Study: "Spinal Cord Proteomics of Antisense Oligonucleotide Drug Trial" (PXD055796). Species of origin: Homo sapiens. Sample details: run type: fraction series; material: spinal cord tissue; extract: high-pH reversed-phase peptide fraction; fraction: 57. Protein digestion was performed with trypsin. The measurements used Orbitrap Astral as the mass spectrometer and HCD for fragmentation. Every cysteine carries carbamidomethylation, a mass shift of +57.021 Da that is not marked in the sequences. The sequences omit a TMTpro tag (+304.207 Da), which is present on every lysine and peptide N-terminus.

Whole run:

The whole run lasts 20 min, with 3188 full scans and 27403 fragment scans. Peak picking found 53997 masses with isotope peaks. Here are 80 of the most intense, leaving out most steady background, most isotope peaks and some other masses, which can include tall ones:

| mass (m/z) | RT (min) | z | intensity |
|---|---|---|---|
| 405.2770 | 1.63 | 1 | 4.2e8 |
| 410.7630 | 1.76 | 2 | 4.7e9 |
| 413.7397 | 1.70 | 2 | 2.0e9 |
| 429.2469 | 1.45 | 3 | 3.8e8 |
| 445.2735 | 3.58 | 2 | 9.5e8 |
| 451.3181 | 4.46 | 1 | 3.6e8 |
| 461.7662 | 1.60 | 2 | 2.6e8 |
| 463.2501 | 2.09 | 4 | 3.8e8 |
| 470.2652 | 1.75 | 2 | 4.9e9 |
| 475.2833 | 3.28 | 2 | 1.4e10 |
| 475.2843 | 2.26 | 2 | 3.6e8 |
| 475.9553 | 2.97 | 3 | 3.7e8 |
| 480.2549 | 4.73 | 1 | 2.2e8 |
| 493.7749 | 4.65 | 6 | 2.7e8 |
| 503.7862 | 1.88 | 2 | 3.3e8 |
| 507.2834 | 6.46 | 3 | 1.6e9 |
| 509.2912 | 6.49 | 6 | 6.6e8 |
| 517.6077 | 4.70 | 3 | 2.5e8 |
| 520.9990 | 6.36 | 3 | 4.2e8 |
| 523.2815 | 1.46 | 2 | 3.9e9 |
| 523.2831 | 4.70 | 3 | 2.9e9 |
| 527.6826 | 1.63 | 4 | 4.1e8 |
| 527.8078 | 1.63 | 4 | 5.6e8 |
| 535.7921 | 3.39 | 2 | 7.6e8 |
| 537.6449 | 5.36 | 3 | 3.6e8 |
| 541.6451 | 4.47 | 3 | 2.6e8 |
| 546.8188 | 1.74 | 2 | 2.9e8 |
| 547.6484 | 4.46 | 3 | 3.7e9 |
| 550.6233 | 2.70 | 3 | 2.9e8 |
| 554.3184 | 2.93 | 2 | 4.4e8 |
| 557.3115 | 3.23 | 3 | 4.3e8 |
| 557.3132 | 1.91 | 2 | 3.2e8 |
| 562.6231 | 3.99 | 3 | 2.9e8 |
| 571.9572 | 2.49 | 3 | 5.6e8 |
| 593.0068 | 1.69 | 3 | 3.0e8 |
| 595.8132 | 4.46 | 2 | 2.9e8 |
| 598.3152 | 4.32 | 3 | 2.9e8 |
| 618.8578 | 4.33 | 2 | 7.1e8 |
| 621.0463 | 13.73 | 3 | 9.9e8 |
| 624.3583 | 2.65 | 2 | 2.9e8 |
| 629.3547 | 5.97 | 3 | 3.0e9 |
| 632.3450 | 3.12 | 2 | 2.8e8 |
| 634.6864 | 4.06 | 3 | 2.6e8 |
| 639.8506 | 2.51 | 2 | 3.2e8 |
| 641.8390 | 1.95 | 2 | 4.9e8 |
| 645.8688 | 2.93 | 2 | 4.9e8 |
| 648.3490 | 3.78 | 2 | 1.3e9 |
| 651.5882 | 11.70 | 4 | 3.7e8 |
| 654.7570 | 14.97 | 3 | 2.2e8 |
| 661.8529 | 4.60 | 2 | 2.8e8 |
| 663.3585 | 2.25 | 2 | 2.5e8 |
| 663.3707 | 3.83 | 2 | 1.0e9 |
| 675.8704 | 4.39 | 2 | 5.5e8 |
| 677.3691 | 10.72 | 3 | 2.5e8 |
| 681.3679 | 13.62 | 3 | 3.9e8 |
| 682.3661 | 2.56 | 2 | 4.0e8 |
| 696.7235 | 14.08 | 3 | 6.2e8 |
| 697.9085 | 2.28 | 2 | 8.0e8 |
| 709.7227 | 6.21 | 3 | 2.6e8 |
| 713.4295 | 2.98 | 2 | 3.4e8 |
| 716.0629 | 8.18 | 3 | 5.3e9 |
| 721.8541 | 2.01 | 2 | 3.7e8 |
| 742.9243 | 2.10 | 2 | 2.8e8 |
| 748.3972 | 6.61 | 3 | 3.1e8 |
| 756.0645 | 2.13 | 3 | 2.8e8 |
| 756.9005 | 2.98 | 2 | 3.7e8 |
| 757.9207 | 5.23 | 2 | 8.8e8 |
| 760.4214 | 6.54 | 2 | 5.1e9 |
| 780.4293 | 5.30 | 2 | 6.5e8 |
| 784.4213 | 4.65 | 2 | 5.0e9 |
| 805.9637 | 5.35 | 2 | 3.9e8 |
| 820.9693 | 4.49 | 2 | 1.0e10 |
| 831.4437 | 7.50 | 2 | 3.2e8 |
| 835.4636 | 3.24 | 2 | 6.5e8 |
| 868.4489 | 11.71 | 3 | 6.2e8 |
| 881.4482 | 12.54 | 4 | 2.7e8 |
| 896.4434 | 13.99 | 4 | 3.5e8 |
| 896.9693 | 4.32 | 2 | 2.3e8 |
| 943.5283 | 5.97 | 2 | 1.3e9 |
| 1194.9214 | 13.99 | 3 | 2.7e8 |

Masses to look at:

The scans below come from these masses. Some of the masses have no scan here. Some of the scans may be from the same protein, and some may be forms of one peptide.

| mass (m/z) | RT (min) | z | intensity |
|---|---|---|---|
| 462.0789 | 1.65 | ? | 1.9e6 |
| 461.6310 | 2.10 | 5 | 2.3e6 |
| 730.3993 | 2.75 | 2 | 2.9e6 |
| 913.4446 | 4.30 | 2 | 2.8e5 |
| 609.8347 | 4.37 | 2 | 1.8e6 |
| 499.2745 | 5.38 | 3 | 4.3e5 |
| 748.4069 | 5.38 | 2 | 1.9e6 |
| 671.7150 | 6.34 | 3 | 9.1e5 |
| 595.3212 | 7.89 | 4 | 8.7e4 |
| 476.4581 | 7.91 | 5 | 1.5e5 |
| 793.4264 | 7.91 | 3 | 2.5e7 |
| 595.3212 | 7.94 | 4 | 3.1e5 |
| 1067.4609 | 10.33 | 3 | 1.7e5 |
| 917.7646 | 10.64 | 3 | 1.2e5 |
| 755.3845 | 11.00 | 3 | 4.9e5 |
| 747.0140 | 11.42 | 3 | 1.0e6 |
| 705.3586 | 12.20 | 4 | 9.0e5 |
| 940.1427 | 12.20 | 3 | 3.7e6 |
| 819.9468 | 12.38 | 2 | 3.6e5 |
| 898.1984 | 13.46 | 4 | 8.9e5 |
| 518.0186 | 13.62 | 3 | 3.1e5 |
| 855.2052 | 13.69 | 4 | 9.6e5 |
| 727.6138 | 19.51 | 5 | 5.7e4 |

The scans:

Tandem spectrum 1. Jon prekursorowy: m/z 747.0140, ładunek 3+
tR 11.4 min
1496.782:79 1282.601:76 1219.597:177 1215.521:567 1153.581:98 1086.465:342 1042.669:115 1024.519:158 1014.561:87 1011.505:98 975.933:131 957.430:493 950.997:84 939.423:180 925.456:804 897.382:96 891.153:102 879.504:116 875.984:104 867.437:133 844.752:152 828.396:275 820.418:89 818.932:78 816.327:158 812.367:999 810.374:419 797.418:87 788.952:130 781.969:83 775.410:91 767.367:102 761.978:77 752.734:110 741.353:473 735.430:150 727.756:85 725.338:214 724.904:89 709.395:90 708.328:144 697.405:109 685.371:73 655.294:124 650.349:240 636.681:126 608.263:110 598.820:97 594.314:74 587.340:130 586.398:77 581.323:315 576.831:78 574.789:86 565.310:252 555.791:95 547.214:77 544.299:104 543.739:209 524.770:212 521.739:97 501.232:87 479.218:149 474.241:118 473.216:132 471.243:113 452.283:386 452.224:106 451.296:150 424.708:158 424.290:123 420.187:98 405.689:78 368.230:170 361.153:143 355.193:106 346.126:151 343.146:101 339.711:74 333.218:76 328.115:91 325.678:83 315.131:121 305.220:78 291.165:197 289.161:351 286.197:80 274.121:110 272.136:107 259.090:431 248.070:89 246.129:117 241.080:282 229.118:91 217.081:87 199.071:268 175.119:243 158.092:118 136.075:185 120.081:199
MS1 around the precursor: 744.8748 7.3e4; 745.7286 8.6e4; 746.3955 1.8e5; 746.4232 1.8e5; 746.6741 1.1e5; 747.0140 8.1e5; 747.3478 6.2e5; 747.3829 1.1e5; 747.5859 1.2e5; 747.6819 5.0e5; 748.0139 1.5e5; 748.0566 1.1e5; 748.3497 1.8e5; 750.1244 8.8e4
Explained peaks: 175.119 is y1 +R; 289.161 is y2 +N; 452.224 is y3 +Y; 565.310 is y4 +L; 725.338 is y5 +C; 812.367 is y6 +S; 925.456 is y7 +L; 1024.519 is y8 +V; 1153.581 is y9 +E; 1282.601 is y10 +E; 452.283 is b1 +F; 581.323 is b2 +E; 741.353 is b3 +C; 828.396 is b4 +S; 957.430 is b5 +E; 1086.465 is b6 +E; 1215.521 is b7 +E; 158.092 is y1-NH3; 272.136 is y2-NH3; 810.374 is b4-H2O; 939.423 is b5-H2O; 424.290 is a1; 199.071 is internal-SE-H2O; 217.081 is internal-SE; 229.118 is internal-EV; 241.080 is internal-EE-H2O; 248.070 is internal-CS; 259.090 is internal-EE; 274.121 is internal-CL; 328.115 is internal-SEE-H2O; 346.126 is internal-SEE; 361.153 is internal-LSC; 471.243 is internal-EEVL; 120.081 is immonium F; 136.075 is immonium Y
Rank 1: FECSEEEVLSCLYNR
Conf.: confident, 99%
Competing matches: nothing close

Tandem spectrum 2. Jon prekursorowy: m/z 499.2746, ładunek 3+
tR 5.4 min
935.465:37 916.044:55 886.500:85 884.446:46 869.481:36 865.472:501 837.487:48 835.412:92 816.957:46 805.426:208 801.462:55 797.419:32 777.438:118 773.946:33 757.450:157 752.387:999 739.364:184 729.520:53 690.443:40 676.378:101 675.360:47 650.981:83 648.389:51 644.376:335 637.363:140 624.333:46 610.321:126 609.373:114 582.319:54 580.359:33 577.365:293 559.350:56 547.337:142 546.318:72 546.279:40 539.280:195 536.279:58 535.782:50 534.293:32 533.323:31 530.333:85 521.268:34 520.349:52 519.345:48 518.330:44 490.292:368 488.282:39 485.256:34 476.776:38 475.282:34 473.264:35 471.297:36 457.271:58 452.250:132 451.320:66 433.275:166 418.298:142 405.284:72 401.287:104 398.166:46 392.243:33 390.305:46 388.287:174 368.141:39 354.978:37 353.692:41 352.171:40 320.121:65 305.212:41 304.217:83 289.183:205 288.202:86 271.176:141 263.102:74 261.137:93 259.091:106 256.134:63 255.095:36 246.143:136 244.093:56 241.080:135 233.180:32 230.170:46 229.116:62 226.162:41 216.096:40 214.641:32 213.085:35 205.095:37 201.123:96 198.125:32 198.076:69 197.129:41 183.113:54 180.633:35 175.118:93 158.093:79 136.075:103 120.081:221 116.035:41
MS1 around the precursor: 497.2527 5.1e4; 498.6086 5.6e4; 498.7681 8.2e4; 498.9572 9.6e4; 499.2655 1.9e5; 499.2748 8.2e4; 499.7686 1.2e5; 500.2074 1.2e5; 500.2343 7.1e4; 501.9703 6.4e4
Explained peaks: 175.118 is y1 +R; 288.202 is y2 +I; 401.287 is y3 +I; 530.333 is y4 +E; 644.376 is y5 +N; 757.450 is y6 +I; 886.500 is y7 +E; 452.250 is b1 +M[+15.9949]; 539.280 is b2 +S; 610.321 is b3 +A; 739.364 is b4 +E; 158.093 is y1-NH3; 271.176 is y2-NH3; 869.481 is y7-NH3; 475.282 is b2-CH4SO; 521.268 is b2-H2O; 546.318 is b3-CH4SO; 675.360 is b4-CH4SO; 582.319 is a3; 305.212 is tag ion
Rank 1: M[+15.9949]SAEINEIIR
Conf.: confident, 99%
Competing matches: nothing close

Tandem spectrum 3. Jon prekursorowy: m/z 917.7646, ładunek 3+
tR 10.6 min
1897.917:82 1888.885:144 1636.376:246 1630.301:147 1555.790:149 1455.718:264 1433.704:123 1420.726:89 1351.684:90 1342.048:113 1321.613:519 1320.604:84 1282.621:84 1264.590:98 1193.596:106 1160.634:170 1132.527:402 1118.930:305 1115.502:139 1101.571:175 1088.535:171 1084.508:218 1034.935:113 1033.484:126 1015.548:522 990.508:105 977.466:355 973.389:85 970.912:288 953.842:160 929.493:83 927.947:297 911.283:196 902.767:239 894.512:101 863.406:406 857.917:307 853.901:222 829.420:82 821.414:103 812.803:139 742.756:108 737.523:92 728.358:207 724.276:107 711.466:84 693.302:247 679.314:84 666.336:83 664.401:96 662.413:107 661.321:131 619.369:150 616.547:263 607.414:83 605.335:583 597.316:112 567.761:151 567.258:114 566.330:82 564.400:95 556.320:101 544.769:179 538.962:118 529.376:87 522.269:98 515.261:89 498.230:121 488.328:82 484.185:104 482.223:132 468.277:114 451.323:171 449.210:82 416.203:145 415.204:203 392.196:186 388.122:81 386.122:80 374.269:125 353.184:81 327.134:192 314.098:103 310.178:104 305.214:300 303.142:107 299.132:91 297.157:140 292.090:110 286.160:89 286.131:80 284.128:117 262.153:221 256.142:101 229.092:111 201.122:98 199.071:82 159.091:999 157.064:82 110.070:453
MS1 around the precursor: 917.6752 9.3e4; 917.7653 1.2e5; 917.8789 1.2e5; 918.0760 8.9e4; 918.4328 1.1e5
Explained peaks: 262.153 is y2 +SR; 605.335 is y5 +PVF; 977.466 is y8 +NEE; 1320.604 is y11 +SQQ; 1433.704 is y12 +L; 468.277 is b1 +Y; 597.316 is b2 +E; 728.358 is b3 +M; 829.420 is b4 +T; 1132.527 is b7 +SDT; 1888.885 is b13; 392.196 is y3-NH3; 515.261 is internal-WLSQ; 159.091 is immonium W; 305.214 is tag ion
Rank 1: YEMTSDTWLSQQNEEPVFSR
Conf.: confident, 99%
Competing matches: nothing close

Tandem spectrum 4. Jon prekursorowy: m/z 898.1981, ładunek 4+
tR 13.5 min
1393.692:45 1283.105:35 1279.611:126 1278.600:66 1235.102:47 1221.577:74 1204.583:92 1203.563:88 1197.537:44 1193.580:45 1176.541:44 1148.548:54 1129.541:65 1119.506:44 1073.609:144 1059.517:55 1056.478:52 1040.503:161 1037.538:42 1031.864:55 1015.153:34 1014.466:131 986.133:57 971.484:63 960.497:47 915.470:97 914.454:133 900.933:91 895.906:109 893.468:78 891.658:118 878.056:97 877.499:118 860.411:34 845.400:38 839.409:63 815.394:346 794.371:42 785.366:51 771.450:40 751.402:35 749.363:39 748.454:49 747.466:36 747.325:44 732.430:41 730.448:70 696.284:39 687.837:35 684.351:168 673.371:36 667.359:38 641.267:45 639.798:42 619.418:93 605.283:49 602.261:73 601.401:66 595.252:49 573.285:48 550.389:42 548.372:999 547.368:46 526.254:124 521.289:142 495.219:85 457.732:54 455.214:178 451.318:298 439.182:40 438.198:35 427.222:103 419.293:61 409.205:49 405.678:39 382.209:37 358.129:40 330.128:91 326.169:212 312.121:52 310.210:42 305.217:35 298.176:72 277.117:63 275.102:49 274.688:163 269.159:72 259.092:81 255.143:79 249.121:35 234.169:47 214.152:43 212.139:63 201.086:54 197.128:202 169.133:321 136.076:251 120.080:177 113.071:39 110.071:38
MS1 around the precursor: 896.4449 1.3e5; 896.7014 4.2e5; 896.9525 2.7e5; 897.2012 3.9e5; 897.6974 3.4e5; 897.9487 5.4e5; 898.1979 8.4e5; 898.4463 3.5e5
Explained peaks: 451.318 is y1 +K; 548.372 is y2 +P; 274.688 is y2²⁺; 619.418 is y3 +A; 310.210 is y3²⁺; 748.454 is y4 +E; 877.499 is y5 +E; 1073.609 is y7 +PV; 521.289 is b2 +TD; 684.351 is b3 +Y; 815.394 is b4 +M; 914.454 is b5 +V; 971.484 is b6 +G; 1221.577 is b8 +SY; 1278.600 is b9 +G; 601.401 is y3-H2O; 730.448 is y4-H2O; 1040.503 is b7-H2O; 1203.563 is b8-H2O; 1193.580 is a8; 169.133 is internal-PV-CO; 197.128 is internal-PV; 201.086 is internal-AE; 249.121 is internal-EF-CO; 259.092 is internal-EE; 277.117 is internal-EF; 298.176 is internal-TPV; 312.121 is internal-AEE-H2O; 326.169 is internal-PVE; 330.128 is internal-AEE; 427.222 is internal-TPVE; 455.214 is internal-PVEE; 526.254 is internal-PVEEA; 120.080 is immonium F; 136.076 is immonium Y; 305.217 is tag ion; 1279.611 is b9 iso1
Rank 1: TDYMVGSYGPRAEEYEFLTPVEEAPK as its M+3 isotope
Conf.: probable, 90%
Competing matches: nothing close

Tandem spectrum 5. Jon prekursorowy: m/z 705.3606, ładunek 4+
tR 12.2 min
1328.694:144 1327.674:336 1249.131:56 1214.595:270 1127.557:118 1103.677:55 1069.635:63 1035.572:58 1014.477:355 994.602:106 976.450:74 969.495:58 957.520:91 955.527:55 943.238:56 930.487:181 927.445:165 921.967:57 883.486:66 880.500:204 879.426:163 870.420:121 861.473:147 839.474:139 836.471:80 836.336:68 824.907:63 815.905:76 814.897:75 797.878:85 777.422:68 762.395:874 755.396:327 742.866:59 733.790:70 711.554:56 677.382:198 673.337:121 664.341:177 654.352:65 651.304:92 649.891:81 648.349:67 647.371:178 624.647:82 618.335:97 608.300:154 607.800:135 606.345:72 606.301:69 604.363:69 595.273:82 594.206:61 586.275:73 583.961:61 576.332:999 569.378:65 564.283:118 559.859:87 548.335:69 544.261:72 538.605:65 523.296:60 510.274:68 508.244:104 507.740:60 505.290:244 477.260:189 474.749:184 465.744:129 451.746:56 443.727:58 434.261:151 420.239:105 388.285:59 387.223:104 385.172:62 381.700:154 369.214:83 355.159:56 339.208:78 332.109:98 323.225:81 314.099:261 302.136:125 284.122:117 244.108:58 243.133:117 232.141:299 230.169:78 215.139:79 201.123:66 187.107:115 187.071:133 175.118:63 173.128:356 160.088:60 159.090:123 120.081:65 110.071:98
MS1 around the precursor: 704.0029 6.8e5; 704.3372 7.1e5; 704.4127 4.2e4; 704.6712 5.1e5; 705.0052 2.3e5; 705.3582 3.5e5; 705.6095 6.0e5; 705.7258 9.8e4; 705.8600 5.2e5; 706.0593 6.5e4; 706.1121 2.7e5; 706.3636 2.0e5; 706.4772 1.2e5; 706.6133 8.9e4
Explained peaks: 175.118 is y1 +R; 232.141 is y2 +G; 618.335 is y5 +CII; 755.396 is y6 +H; 870.420 is y7 +D; 927.445 is y8 +G; 1014.477 is y9 +S; 507.740 is y9²⁺; 1127.557 is y10 +L; 564.283 is y10²⁺; 1214.595 is y11 +S; 607.800 is y11²⁺; 1327.674 is y12 +I; 664.341 is y12²⁺; 814.897 is y15²⁺ +DSV; 879.426 is y16²⁺ +E; 420.239 is b1 +D; 477.260 is b2 +G; 576.332 is b3 +V; 647.371 is b4 +A; 762.395 is b5 +D; 861.473 is b6 +V; 930.487 is b7-H2O; 548.335 is a3; 173.128 is internal-SI-CO; 187.071 is internal-AD; 187.107 is internal-VS; 201.123 is internal-SI; 215.139 is internal-IE-CO; 243.133 is internal-IE; 284.122 is internal-DVS-H2O; 302.136 is internal-DVS; 314.099 is internal-EDS-H2O; 332.109 is internal-EDS; 387.223 is internal-SVIS; 110.071 is immonium H; 608.300 is y11²⁺ iso1
Rank 1: DGVADVSIEDSVISLSGDHCIIGR
Conf.: confident, 99%
Competing matches: nothing close

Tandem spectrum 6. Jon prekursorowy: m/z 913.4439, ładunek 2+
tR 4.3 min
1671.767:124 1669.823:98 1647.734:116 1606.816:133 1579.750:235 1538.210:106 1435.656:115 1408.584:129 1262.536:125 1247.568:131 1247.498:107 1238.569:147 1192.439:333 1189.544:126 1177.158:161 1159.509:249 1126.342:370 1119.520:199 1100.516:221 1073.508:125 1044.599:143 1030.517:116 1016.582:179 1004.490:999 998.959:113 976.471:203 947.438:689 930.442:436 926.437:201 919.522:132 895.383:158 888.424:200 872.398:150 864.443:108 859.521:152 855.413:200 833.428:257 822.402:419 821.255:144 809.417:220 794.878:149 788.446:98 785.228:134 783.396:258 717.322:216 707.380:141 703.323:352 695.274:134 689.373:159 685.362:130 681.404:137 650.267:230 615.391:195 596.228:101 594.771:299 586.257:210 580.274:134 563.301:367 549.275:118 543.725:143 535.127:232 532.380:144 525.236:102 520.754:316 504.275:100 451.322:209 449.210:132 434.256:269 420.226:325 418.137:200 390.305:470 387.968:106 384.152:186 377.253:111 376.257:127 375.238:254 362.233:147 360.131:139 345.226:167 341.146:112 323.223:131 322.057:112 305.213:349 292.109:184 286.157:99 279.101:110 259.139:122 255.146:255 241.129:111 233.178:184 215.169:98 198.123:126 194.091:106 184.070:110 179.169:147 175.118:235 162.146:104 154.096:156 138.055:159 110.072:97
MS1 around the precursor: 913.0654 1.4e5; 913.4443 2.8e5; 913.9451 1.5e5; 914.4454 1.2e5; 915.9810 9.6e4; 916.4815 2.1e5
Explained peaks: 175.118 is y1 +R; 375.238 is y3 +VT; 833.428 is y7; 1004.490 is y9 +GN; 1119.520 is y10 +N[+0.9840]; 1408.584 is y12 +CE; 707.380 is b3 +LCE; 822.402 is b4 +N[+0.9840]; 1238.569 is b8; 259.139 is y2-NH3; 685.362 is y6-NH3; 930.442 is y8-NH3; 689.373 is b3-H2O; 390.305 is a1; 360.131 is internal-NMN; 418.137 is internal-N[+0.9840]GNM; 305.213 is tag ion
Rank 1: LCEN[+0.9840]GNMNNVVTR
Conf.: confident, 99%
Competing matches: nothing close

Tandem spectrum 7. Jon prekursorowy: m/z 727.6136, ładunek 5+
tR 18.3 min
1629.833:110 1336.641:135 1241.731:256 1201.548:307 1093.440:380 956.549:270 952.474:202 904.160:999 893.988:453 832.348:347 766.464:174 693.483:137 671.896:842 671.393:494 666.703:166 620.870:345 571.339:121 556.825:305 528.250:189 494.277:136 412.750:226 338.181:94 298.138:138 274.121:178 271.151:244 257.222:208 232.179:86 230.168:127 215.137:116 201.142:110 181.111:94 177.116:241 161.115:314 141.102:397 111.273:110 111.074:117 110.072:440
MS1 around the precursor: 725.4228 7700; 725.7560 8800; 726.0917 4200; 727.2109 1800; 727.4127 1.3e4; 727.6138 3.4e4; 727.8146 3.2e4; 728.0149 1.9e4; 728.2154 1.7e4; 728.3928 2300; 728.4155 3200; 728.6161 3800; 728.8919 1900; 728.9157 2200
Explained peaks: nothing assigned
Rank 1: none found

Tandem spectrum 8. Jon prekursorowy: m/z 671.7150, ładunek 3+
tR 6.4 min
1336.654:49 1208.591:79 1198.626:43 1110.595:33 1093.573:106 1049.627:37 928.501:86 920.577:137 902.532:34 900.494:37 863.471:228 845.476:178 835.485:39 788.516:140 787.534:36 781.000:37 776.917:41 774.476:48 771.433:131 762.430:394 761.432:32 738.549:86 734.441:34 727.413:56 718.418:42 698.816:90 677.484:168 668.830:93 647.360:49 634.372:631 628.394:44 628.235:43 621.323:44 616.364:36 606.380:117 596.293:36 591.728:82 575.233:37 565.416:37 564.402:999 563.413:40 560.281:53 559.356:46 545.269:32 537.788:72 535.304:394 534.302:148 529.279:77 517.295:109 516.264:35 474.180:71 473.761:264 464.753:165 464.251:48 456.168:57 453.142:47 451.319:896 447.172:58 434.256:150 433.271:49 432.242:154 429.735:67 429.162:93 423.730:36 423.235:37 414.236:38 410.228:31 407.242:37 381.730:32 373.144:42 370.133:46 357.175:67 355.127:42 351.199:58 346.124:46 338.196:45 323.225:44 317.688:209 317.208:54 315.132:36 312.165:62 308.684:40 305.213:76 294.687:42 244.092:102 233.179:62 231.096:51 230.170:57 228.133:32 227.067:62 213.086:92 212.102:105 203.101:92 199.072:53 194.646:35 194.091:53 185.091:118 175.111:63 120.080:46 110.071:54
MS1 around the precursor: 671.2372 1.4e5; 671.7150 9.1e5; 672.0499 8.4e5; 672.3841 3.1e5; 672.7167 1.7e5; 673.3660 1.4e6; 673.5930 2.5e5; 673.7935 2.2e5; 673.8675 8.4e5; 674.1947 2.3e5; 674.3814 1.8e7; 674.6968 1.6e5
Explained peaks: 451.319 is y1 +K; 564.402 is y2 +L; 677.484 is y3 +I; 920.577 is y5 +DQ; 434.256 is b1 +E; 535.304 is b2 +T; 634.372 is b3 +V; 762.430 is b4 +Q; 863.471 is b5 +T; 1093.573 is b7 +TE; 1208.591 is b8 +D; 1336.654 is b9 +Q; 787.534 is y4-H2O; 788.516 is y4-NH3; 517.295 is b2-H2O; 616.364 is b3-H2O; 845.476 is b5-H2O; 606.380 is a3; 835.485 is a5; 185.091 is internal-TT-H2O; 203.101 is internal-TT; 213.086 is internal-TE-H2O; 228.133 is internal-VQ; 231.096 is internal-TE; 244.092 is internal-DQ; 346.124 is internal-TED; 357.175 is internal-DQI; 447.172 is internal-TTED; 474.180 is internal-TEDQ; 305.213 is tag ion
Rank 1: ETVQTTEDQILK
Conf.: confident, 99%
Competing matches: nothing close

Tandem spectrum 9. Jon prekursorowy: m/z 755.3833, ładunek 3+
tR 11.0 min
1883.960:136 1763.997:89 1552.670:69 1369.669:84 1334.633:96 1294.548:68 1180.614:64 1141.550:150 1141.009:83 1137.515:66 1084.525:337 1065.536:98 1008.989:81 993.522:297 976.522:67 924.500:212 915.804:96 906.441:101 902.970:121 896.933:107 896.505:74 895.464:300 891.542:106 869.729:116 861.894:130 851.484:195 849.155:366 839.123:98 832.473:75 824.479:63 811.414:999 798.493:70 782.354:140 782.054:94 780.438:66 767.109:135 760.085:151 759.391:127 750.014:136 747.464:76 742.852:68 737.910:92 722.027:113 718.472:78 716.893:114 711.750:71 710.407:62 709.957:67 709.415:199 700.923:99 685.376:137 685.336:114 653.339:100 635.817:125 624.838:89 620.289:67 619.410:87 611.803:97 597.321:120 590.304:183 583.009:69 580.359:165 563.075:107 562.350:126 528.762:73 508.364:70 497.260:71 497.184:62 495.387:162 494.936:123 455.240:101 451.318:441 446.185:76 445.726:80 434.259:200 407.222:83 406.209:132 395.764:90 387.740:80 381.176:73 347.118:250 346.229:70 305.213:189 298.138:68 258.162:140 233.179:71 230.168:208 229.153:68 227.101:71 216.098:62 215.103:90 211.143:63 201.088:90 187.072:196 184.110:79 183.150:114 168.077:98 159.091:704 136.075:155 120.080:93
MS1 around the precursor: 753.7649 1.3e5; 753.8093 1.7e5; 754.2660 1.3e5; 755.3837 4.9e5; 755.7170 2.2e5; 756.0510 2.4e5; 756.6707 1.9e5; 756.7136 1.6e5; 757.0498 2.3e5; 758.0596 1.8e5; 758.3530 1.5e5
Explained peaks: 451.318 is y1 +K; 580.359 is y2 +E; 709.415 is y3 +E; 780.438 is y4 +A; 895.464 is y5 +D; 1180.614 is y7 +WV; 434.259 is b1 +E; 597.321 is b2 +Y; 811.414 is b4 +VD; 924.500 is b5 +I; 1084.525 is b6 +C; 1369.669 is b8 +WV; 562.350 is y2-H2O; 976.522 is y6-H2O; 896.505 is a5; 446.185 is internal-CWV; 136.075 is immonium Y; 159.091 is immonium W; 305.213 is tag ion
Rank 1: EYVDICWVDAEEK
Conf.: confident, 99%
Competing matches: nothing close

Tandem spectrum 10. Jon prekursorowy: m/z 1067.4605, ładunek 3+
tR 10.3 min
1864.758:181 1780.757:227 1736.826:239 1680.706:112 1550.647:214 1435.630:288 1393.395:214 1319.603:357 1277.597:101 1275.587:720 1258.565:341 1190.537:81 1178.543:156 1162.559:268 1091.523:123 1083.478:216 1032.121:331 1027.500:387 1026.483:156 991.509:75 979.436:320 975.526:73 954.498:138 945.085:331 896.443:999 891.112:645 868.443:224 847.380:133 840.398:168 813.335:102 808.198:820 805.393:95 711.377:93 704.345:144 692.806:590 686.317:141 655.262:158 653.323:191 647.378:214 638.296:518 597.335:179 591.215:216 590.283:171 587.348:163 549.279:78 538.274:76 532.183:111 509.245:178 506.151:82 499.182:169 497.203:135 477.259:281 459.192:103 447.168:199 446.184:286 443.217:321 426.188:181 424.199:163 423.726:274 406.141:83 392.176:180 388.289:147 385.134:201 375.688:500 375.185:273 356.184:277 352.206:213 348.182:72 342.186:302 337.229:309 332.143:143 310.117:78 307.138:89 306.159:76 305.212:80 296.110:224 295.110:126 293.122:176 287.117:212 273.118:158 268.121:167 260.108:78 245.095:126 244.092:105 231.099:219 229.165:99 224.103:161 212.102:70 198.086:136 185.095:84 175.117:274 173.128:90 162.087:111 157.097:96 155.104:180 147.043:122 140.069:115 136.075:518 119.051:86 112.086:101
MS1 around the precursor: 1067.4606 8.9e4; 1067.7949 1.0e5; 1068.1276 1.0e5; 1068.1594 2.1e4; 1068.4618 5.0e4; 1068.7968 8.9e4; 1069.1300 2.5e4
Explained peaks: 175.117 is y1 +R; 306.159 is y2 +M; 443.217 is y3 +H; 590.283 is y4 +F; 847.380 is y6 +EQ; 424.199 is y6²⁺; 1091.523 is y8 +IM; 1178.543 is y9 +S; 1275.587 is y10 +P; 638.296 is y10²⁺; 1435.630 is y11 +C; 1550.647 is y12 +D; 1780.757 is y14 +TE; 477.259 is b2 +GD; 711.377 is b4 +FS; 896.443 is b6 +GQ; 1027.500 is b7 +M; 1190.537 is b8 +Y; 1319.603 is b9 +E; 426.188 is y3-NH3; 1258.565 is y10-NH3; 1864.758 is y15-NH3; 868.443 is a6; 273.118 is internal-SGQ; 332.143 is internal-ETT; 447.168 is internal-TTED; 506.151 is internal-TEDC; 686.317 is internal-PSIMEQ; 112.086 is immonium R-NH3; 136.075 is immonium Y; 305.212 is tag ion
Rank 1: GDFSGQMYETTEDCPSIMEQFHMR
Conf.: confident, 99%
Competing matches: nothing close

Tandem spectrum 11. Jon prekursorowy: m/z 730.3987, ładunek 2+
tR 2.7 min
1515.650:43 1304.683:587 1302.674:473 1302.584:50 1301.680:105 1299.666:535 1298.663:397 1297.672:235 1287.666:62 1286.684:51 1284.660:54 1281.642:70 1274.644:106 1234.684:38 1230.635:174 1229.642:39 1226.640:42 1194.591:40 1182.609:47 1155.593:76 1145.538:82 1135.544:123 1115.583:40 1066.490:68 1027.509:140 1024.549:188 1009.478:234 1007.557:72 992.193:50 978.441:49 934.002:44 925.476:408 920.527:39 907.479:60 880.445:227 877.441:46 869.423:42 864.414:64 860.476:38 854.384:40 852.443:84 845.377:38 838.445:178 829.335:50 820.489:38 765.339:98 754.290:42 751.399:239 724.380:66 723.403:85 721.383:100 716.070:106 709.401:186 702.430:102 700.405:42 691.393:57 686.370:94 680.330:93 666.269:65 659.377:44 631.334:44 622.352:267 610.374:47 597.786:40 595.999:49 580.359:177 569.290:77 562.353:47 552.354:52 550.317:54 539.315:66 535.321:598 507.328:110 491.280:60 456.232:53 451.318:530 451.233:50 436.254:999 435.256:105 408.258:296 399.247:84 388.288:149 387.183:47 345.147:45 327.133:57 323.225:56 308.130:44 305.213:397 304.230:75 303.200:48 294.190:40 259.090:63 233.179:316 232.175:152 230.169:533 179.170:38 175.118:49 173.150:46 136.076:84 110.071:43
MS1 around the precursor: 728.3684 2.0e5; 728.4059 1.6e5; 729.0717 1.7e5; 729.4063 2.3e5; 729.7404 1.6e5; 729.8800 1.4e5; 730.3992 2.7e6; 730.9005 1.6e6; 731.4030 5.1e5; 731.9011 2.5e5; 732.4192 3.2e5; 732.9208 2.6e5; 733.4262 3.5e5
Explained peaks: 451.318 is y1 +K; 580.359 is y2 +E; 709.401 is y3 +E; 838.445 is y4 +E; 925.476 is y5 +S; 1024.549 is y6 +V; 436.254 is b1 +M; 535.321 is b2 +V; 622.352 is b3 +S; 751.399 is b4 +E; 880.445 is b5 +E; 1009.478 is b6 +E; 562.353 is y2-H2O; 691.393 is y3-H2O; 408.258 is a1; 507.328 is a2; 723.403 is a4; 852.443 is a5; 305.213 is tag ion
Rank 1: MVSEEEK
Conf.: confident, 99%
Competing matches: nothing close

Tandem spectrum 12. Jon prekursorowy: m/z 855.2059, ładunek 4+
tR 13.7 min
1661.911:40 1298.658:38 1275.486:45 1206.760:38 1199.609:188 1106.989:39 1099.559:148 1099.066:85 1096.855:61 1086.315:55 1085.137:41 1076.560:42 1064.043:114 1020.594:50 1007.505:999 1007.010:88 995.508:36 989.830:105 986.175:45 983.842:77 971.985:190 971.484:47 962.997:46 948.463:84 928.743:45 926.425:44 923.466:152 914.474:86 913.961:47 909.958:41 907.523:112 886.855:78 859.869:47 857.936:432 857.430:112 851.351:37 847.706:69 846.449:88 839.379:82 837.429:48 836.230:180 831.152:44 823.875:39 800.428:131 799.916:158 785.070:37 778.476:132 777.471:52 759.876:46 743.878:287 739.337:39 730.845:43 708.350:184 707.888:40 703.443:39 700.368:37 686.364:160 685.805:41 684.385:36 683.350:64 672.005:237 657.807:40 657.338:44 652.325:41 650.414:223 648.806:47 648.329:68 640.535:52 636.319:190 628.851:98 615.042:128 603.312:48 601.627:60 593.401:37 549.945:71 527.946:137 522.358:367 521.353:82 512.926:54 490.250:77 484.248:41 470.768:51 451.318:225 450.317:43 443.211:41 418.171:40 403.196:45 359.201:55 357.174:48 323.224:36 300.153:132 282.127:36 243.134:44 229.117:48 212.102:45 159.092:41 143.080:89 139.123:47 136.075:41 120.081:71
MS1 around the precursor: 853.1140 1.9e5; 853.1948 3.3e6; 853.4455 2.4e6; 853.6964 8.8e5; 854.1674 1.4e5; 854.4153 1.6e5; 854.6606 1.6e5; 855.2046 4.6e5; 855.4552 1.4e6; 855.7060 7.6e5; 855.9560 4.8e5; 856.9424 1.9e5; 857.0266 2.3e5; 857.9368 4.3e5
Explained peaks: 451.318 is y1 +K; 522.358 is y2 +A; 593.401 is y3 +A; 650.414 is y4 +G; 778.476 is y6 +GA; 907.523 is y7 +E; 1020.594 is y8 +I; 636.319 is b3 +SED; 628.851 is b6²⁺ +STK; 686.364 is b7²⁺ +D; 743.878 is b8²⁺ +D; 800.428 is b9²⁺ +I; 857.936 is b10²⁺ +D; 914.474 is b11²⁺ +L; 971.985 is b12²⁺ +D; 1007.505 is b13²⁺ +A; 1064.043 is b14²⁺ +L; 1099.559 is b15²⁺ +A; 1199.609 is b17²⁺ +AE; 962.997 is b12-H2O²⁺; 143.080 is internal-AA; 229.117 is internal-DI; 243.134 is internal-EI; 300.153 is internal-LDA; 443.211 is internal-AEIE
Rank 1: SEDSTKDDIDLDALAAEIEGAGAAK
Conf.: confident, 99%
Competing matches: nothing close

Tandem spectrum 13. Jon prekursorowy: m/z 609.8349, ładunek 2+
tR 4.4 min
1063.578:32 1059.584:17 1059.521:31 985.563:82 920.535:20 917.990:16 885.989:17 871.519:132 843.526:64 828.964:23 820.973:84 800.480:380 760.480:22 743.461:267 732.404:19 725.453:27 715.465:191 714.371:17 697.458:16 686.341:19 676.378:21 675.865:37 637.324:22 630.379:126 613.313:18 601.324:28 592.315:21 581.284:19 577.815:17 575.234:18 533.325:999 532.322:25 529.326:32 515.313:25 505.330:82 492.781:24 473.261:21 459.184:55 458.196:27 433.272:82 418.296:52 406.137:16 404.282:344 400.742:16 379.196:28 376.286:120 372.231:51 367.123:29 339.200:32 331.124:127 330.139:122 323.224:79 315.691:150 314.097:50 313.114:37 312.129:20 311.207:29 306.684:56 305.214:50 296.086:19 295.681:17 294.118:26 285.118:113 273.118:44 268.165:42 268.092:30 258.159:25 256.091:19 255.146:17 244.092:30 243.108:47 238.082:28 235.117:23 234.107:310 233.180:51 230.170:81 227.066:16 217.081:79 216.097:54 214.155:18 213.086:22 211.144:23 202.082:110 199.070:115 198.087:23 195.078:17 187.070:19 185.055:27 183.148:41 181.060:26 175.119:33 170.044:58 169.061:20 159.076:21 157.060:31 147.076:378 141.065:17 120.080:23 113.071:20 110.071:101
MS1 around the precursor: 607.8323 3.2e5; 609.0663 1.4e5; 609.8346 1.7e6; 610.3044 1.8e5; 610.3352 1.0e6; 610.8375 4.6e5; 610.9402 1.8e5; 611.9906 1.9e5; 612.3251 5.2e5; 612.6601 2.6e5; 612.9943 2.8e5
Explained peaks: 147.076 is y1 +Q; 234.107 is y2 +S; 686.341 is y7; 404.282 is b1 +V; 533.325 is b2 +E; 630.379 is b3 +P; 743.461 is b4 +L; 800.480 is b5 +G; 871.519 is b6 +A; 985.563 is b7 +N; 216.097 is y2-H2O; 217.081 is y2-NH3; 330.139 is y3-H2O; 331.124 is y3-NH3; 458.196 is y5-H2O; 459.184 is y5-NH3; 515.313 is b2-H2O; 725.453 is b4-H2O; 376.286 is a1; 505.330 is a2; 715.465 is a4; 843.526 is a6; 601.324 is p-NH3²⁺; 183.148 is internal-PL-CO; 202.082 is internal-NS; 211.144 is internal-PL; 243.108 is internal-GAN; 268.165 is internal-PLG; 273.118 is internal-ANS; 339.200 is internal-PLGA; 305.214 is tag ion
Rank 1: VEPLGANSQ
Conf.: confident, 99%
Competing matches: nothing close

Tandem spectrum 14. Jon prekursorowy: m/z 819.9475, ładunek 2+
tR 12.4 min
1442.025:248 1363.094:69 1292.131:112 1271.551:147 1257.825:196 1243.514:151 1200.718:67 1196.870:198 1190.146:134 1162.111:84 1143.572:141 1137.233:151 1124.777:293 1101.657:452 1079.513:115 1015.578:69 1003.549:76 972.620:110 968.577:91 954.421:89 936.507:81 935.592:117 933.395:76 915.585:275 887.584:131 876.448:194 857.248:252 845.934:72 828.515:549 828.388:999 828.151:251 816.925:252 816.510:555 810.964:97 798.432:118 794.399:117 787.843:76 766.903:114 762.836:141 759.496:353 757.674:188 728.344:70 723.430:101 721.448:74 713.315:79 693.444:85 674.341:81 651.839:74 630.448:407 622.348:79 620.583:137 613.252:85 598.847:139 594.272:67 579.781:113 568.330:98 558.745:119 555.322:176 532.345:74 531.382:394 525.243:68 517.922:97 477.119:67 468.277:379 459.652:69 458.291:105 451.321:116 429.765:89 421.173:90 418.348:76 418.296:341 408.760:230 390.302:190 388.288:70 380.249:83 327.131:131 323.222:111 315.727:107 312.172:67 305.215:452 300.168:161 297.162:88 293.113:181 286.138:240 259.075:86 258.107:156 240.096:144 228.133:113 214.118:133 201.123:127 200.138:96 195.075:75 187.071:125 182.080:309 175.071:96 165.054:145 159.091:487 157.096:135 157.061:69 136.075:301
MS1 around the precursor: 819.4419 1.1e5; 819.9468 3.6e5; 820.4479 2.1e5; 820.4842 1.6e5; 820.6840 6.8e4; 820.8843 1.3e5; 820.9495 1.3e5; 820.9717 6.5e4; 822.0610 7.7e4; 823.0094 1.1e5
Explained peaks: 182.080 is y1 +Y; 418.296 is b1 +I; 531.382 is b2 +L; 630.448 is b3 +V; 759.496 is b4 +E; 816.510 is b5 +G; 915.585 is b6 +V; 972.620 is b7 +G; 1101.657 is b8 +E; 1200.718 is b9 +V; 293.113 is y2-H2O; 421.173 is y3-H2O; 390.302 is a1; 887.584 is a6; 214.118 is internal-GVG; 286.138 is internal-VEG; 136.075 is immonium Y; 305.215 is tag ion
Rank 1: ILVEGVGEVQEY
Conf.: confident, 99%
Competing matches: nothing close

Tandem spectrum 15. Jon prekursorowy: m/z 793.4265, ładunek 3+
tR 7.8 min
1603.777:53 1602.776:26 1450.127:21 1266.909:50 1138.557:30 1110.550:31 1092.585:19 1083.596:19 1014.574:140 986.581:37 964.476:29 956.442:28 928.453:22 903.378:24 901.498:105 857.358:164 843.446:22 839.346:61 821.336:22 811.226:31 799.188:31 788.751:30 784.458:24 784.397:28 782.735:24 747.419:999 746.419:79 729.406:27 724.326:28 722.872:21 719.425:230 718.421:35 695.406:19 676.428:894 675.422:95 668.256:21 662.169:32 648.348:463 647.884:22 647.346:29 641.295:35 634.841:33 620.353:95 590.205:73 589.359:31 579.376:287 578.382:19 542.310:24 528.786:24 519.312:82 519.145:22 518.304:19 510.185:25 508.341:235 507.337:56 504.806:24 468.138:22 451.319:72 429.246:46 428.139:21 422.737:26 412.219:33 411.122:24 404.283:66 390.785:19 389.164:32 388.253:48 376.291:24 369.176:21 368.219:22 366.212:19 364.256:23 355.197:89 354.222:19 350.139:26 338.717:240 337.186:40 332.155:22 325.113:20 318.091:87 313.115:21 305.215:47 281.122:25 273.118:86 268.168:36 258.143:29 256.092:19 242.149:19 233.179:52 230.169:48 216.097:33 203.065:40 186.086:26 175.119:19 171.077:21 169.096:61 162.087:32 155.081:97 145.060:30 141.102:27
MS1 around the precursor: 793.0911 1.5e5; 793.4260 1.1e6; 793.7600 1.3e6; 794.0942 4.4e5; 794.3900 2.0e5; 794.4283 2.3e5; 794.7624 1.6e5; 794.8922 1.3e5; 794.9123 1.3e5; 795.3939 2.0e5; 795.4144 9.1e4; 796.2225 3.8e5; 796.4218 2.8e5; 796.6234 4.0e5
Explained peaks: 451.319 is y1 +K; 508.341 is y2 +G; 579.376 is y3 +A; 676.428 is y4 +P; 338.717 is y4²⁺; 388.253 is y5²⁺ +V; 1092.585 is y8 +SDD; 404.283 is b1 +V; 519.312 is b2 +D; 648.348 is b3 +E; 747.419 is b4 +V; 901.498 is b6 +PG; 1014.574 is b7 +L; 1603.777 is b13; 729.406 is b4-H2O; 1083.596 is b8-H2O; 376.291 is a1; 620.353 is a3; 719.425 is a4; 986.581 is a7; 141.102 is internal-PA-CO; 145.060 is internal-SG; 155.081 is internal-PG; 169.096 is internal-PA; 186.086 is internal-GQ; 203.065 is internal-SD; 216.097 is internal-QS; 258.143 is internal-GLS; 268.168 is internal-PGL; 273.118 is internal-SGQ; 318.091 is internal-SDD; 355.197 is internal-PGLS; 412.219 is internal-PGLSG; 305.215 is tag ion
Rank 1: VDEVPGLSGQSDDVPAGK
Conf.: confident, 99%
Competing matches: nothing close

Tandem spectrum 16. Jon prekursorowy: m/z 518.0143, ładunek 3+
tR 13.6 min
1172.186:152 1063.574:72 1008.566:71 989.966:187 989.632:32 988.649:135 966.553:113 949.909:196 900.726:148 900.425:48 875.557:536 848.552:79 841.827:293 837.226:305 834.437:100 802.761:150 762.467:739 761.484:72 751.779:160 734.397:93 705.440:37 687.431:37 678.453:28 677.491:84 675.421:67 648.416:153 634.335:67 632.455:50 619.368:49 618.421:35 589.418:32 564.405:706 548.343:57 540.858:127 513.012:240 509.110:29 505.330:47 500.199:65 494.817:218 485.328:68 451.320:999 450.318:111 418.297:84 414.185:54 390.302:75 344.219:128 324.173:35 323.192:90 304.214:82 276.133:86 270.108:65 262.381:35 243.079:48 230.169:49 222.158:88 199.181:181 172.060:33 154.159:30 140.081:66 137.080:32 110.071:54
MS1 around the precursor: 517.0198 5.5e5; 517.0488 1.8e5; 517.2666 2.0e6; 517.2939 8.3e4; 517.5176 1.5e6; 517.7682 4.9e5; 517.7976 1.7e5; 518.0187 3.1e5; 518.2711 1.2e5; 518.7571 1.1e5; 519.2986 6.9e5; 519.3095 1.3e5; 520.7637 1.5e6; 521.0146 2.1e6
Explained peaks: 451.320 is y1 +K; 564.405 is y2 +I; 677.491 is y3 +L; 505.330 is b2 +SL; 618.421 is b3 +L; 705.440 is b4 +S; 762.467 is b5 +G; 875.557 is b6 +L; 988.649 is b7 +L; 687.431 is b4-H2O
Rank 1: SLLSGLLIK
Conf.: confident, 98%
Competing matches: nothing close

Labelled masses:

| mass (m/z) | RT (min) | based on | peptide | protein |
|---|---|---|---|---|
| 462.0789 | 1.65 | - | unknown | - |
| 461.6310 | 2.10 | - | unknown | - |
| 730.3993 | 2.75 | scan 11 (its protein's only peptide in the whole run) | MVSEEEK | CCDC43 (rests on one peptide) |
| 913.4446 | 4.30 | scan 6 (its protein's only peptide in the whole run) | LCEN[+0.9840]GNMNNVVTR | USP15 (rests on one peptide) |
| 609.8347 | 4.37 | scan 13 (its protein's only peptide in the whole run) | VEPLGANSQ | CYP4F11 (rests on one peptide) |
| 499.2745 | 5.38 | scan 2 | M[+15.9949]SAEINEIIR | VCL |
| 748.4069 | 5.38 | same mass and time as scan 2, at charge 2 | M[+15.9949]SAEINEIIR | VCL |
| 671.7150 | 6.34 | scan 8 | ETVQTTEDQILK | VCL |
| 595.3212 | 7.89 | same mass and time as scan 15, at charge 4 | VDEVPGLSGQSDDVPAGK | BCAS1 |
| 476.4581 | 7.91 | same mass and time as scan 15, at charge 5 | VDEVPGLSGQSDDVPAGK | BCAS1 |
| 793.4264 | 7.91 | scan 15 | VDEVPGLSGQSDDVPAGK | BCAS1 |
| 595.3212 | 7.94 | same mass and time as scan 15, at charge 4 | VDEVPGLSGQSDDVPAGK | BCAS1 |
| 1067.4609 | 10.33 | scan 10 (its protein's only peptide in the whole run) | GDFSGQMYETTEDCPSIMEQFHMR | CRYGS (rests on one peptide) |
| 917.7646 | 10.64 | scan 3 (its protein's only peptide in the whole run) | YEMTSDTWLSQQNEEPVFSR | DPP10 (rests on one peptide) |
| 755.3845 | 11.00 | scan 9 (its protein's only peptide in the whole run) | EYVDICWVDAEEK | ZFYVE16 (rests on one peptide) |
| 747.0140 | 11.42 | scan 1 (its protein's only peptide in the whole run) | FECSEEEVLSCLYNR | PRKAA1 (rests on one peptide) |
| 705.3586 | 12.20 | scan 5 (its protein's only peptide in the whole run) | DGVADVSIEDSVISLSGDHCIIGR | SOD1 (rests on one peptide) |
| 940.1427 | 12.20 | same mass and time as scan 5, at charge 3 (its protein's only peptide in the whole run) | DGVADVSIEDSVISLSGDHCIIGR | SOD1 (rests on one peptide) |
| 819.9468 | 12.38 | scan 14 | ILVEGVGEVQEY | ALDH7A1 |
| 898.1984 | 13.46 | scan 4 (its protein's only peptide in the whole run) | TDYMVGSYGPRAEEYEFLTPVEEAPK as its M+3 isotope | ARHGDIA (rests on one peptide) |
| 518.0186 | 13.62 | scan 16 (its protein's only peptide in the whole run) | SLLSGLLIK | AKT3 (rests on one peptide) |
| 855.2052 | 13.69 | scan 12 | SEDSTKDDIDLDALAAEIEGAGAAK | EIF5B |
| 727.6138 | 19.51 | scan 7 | unknown | - |

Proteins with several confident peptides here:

- Scans 2 and 8: 2 peptides of Vinculin (VCL, P18206). These scans cover residues 60-71 and 237-246 of its 1134 residues.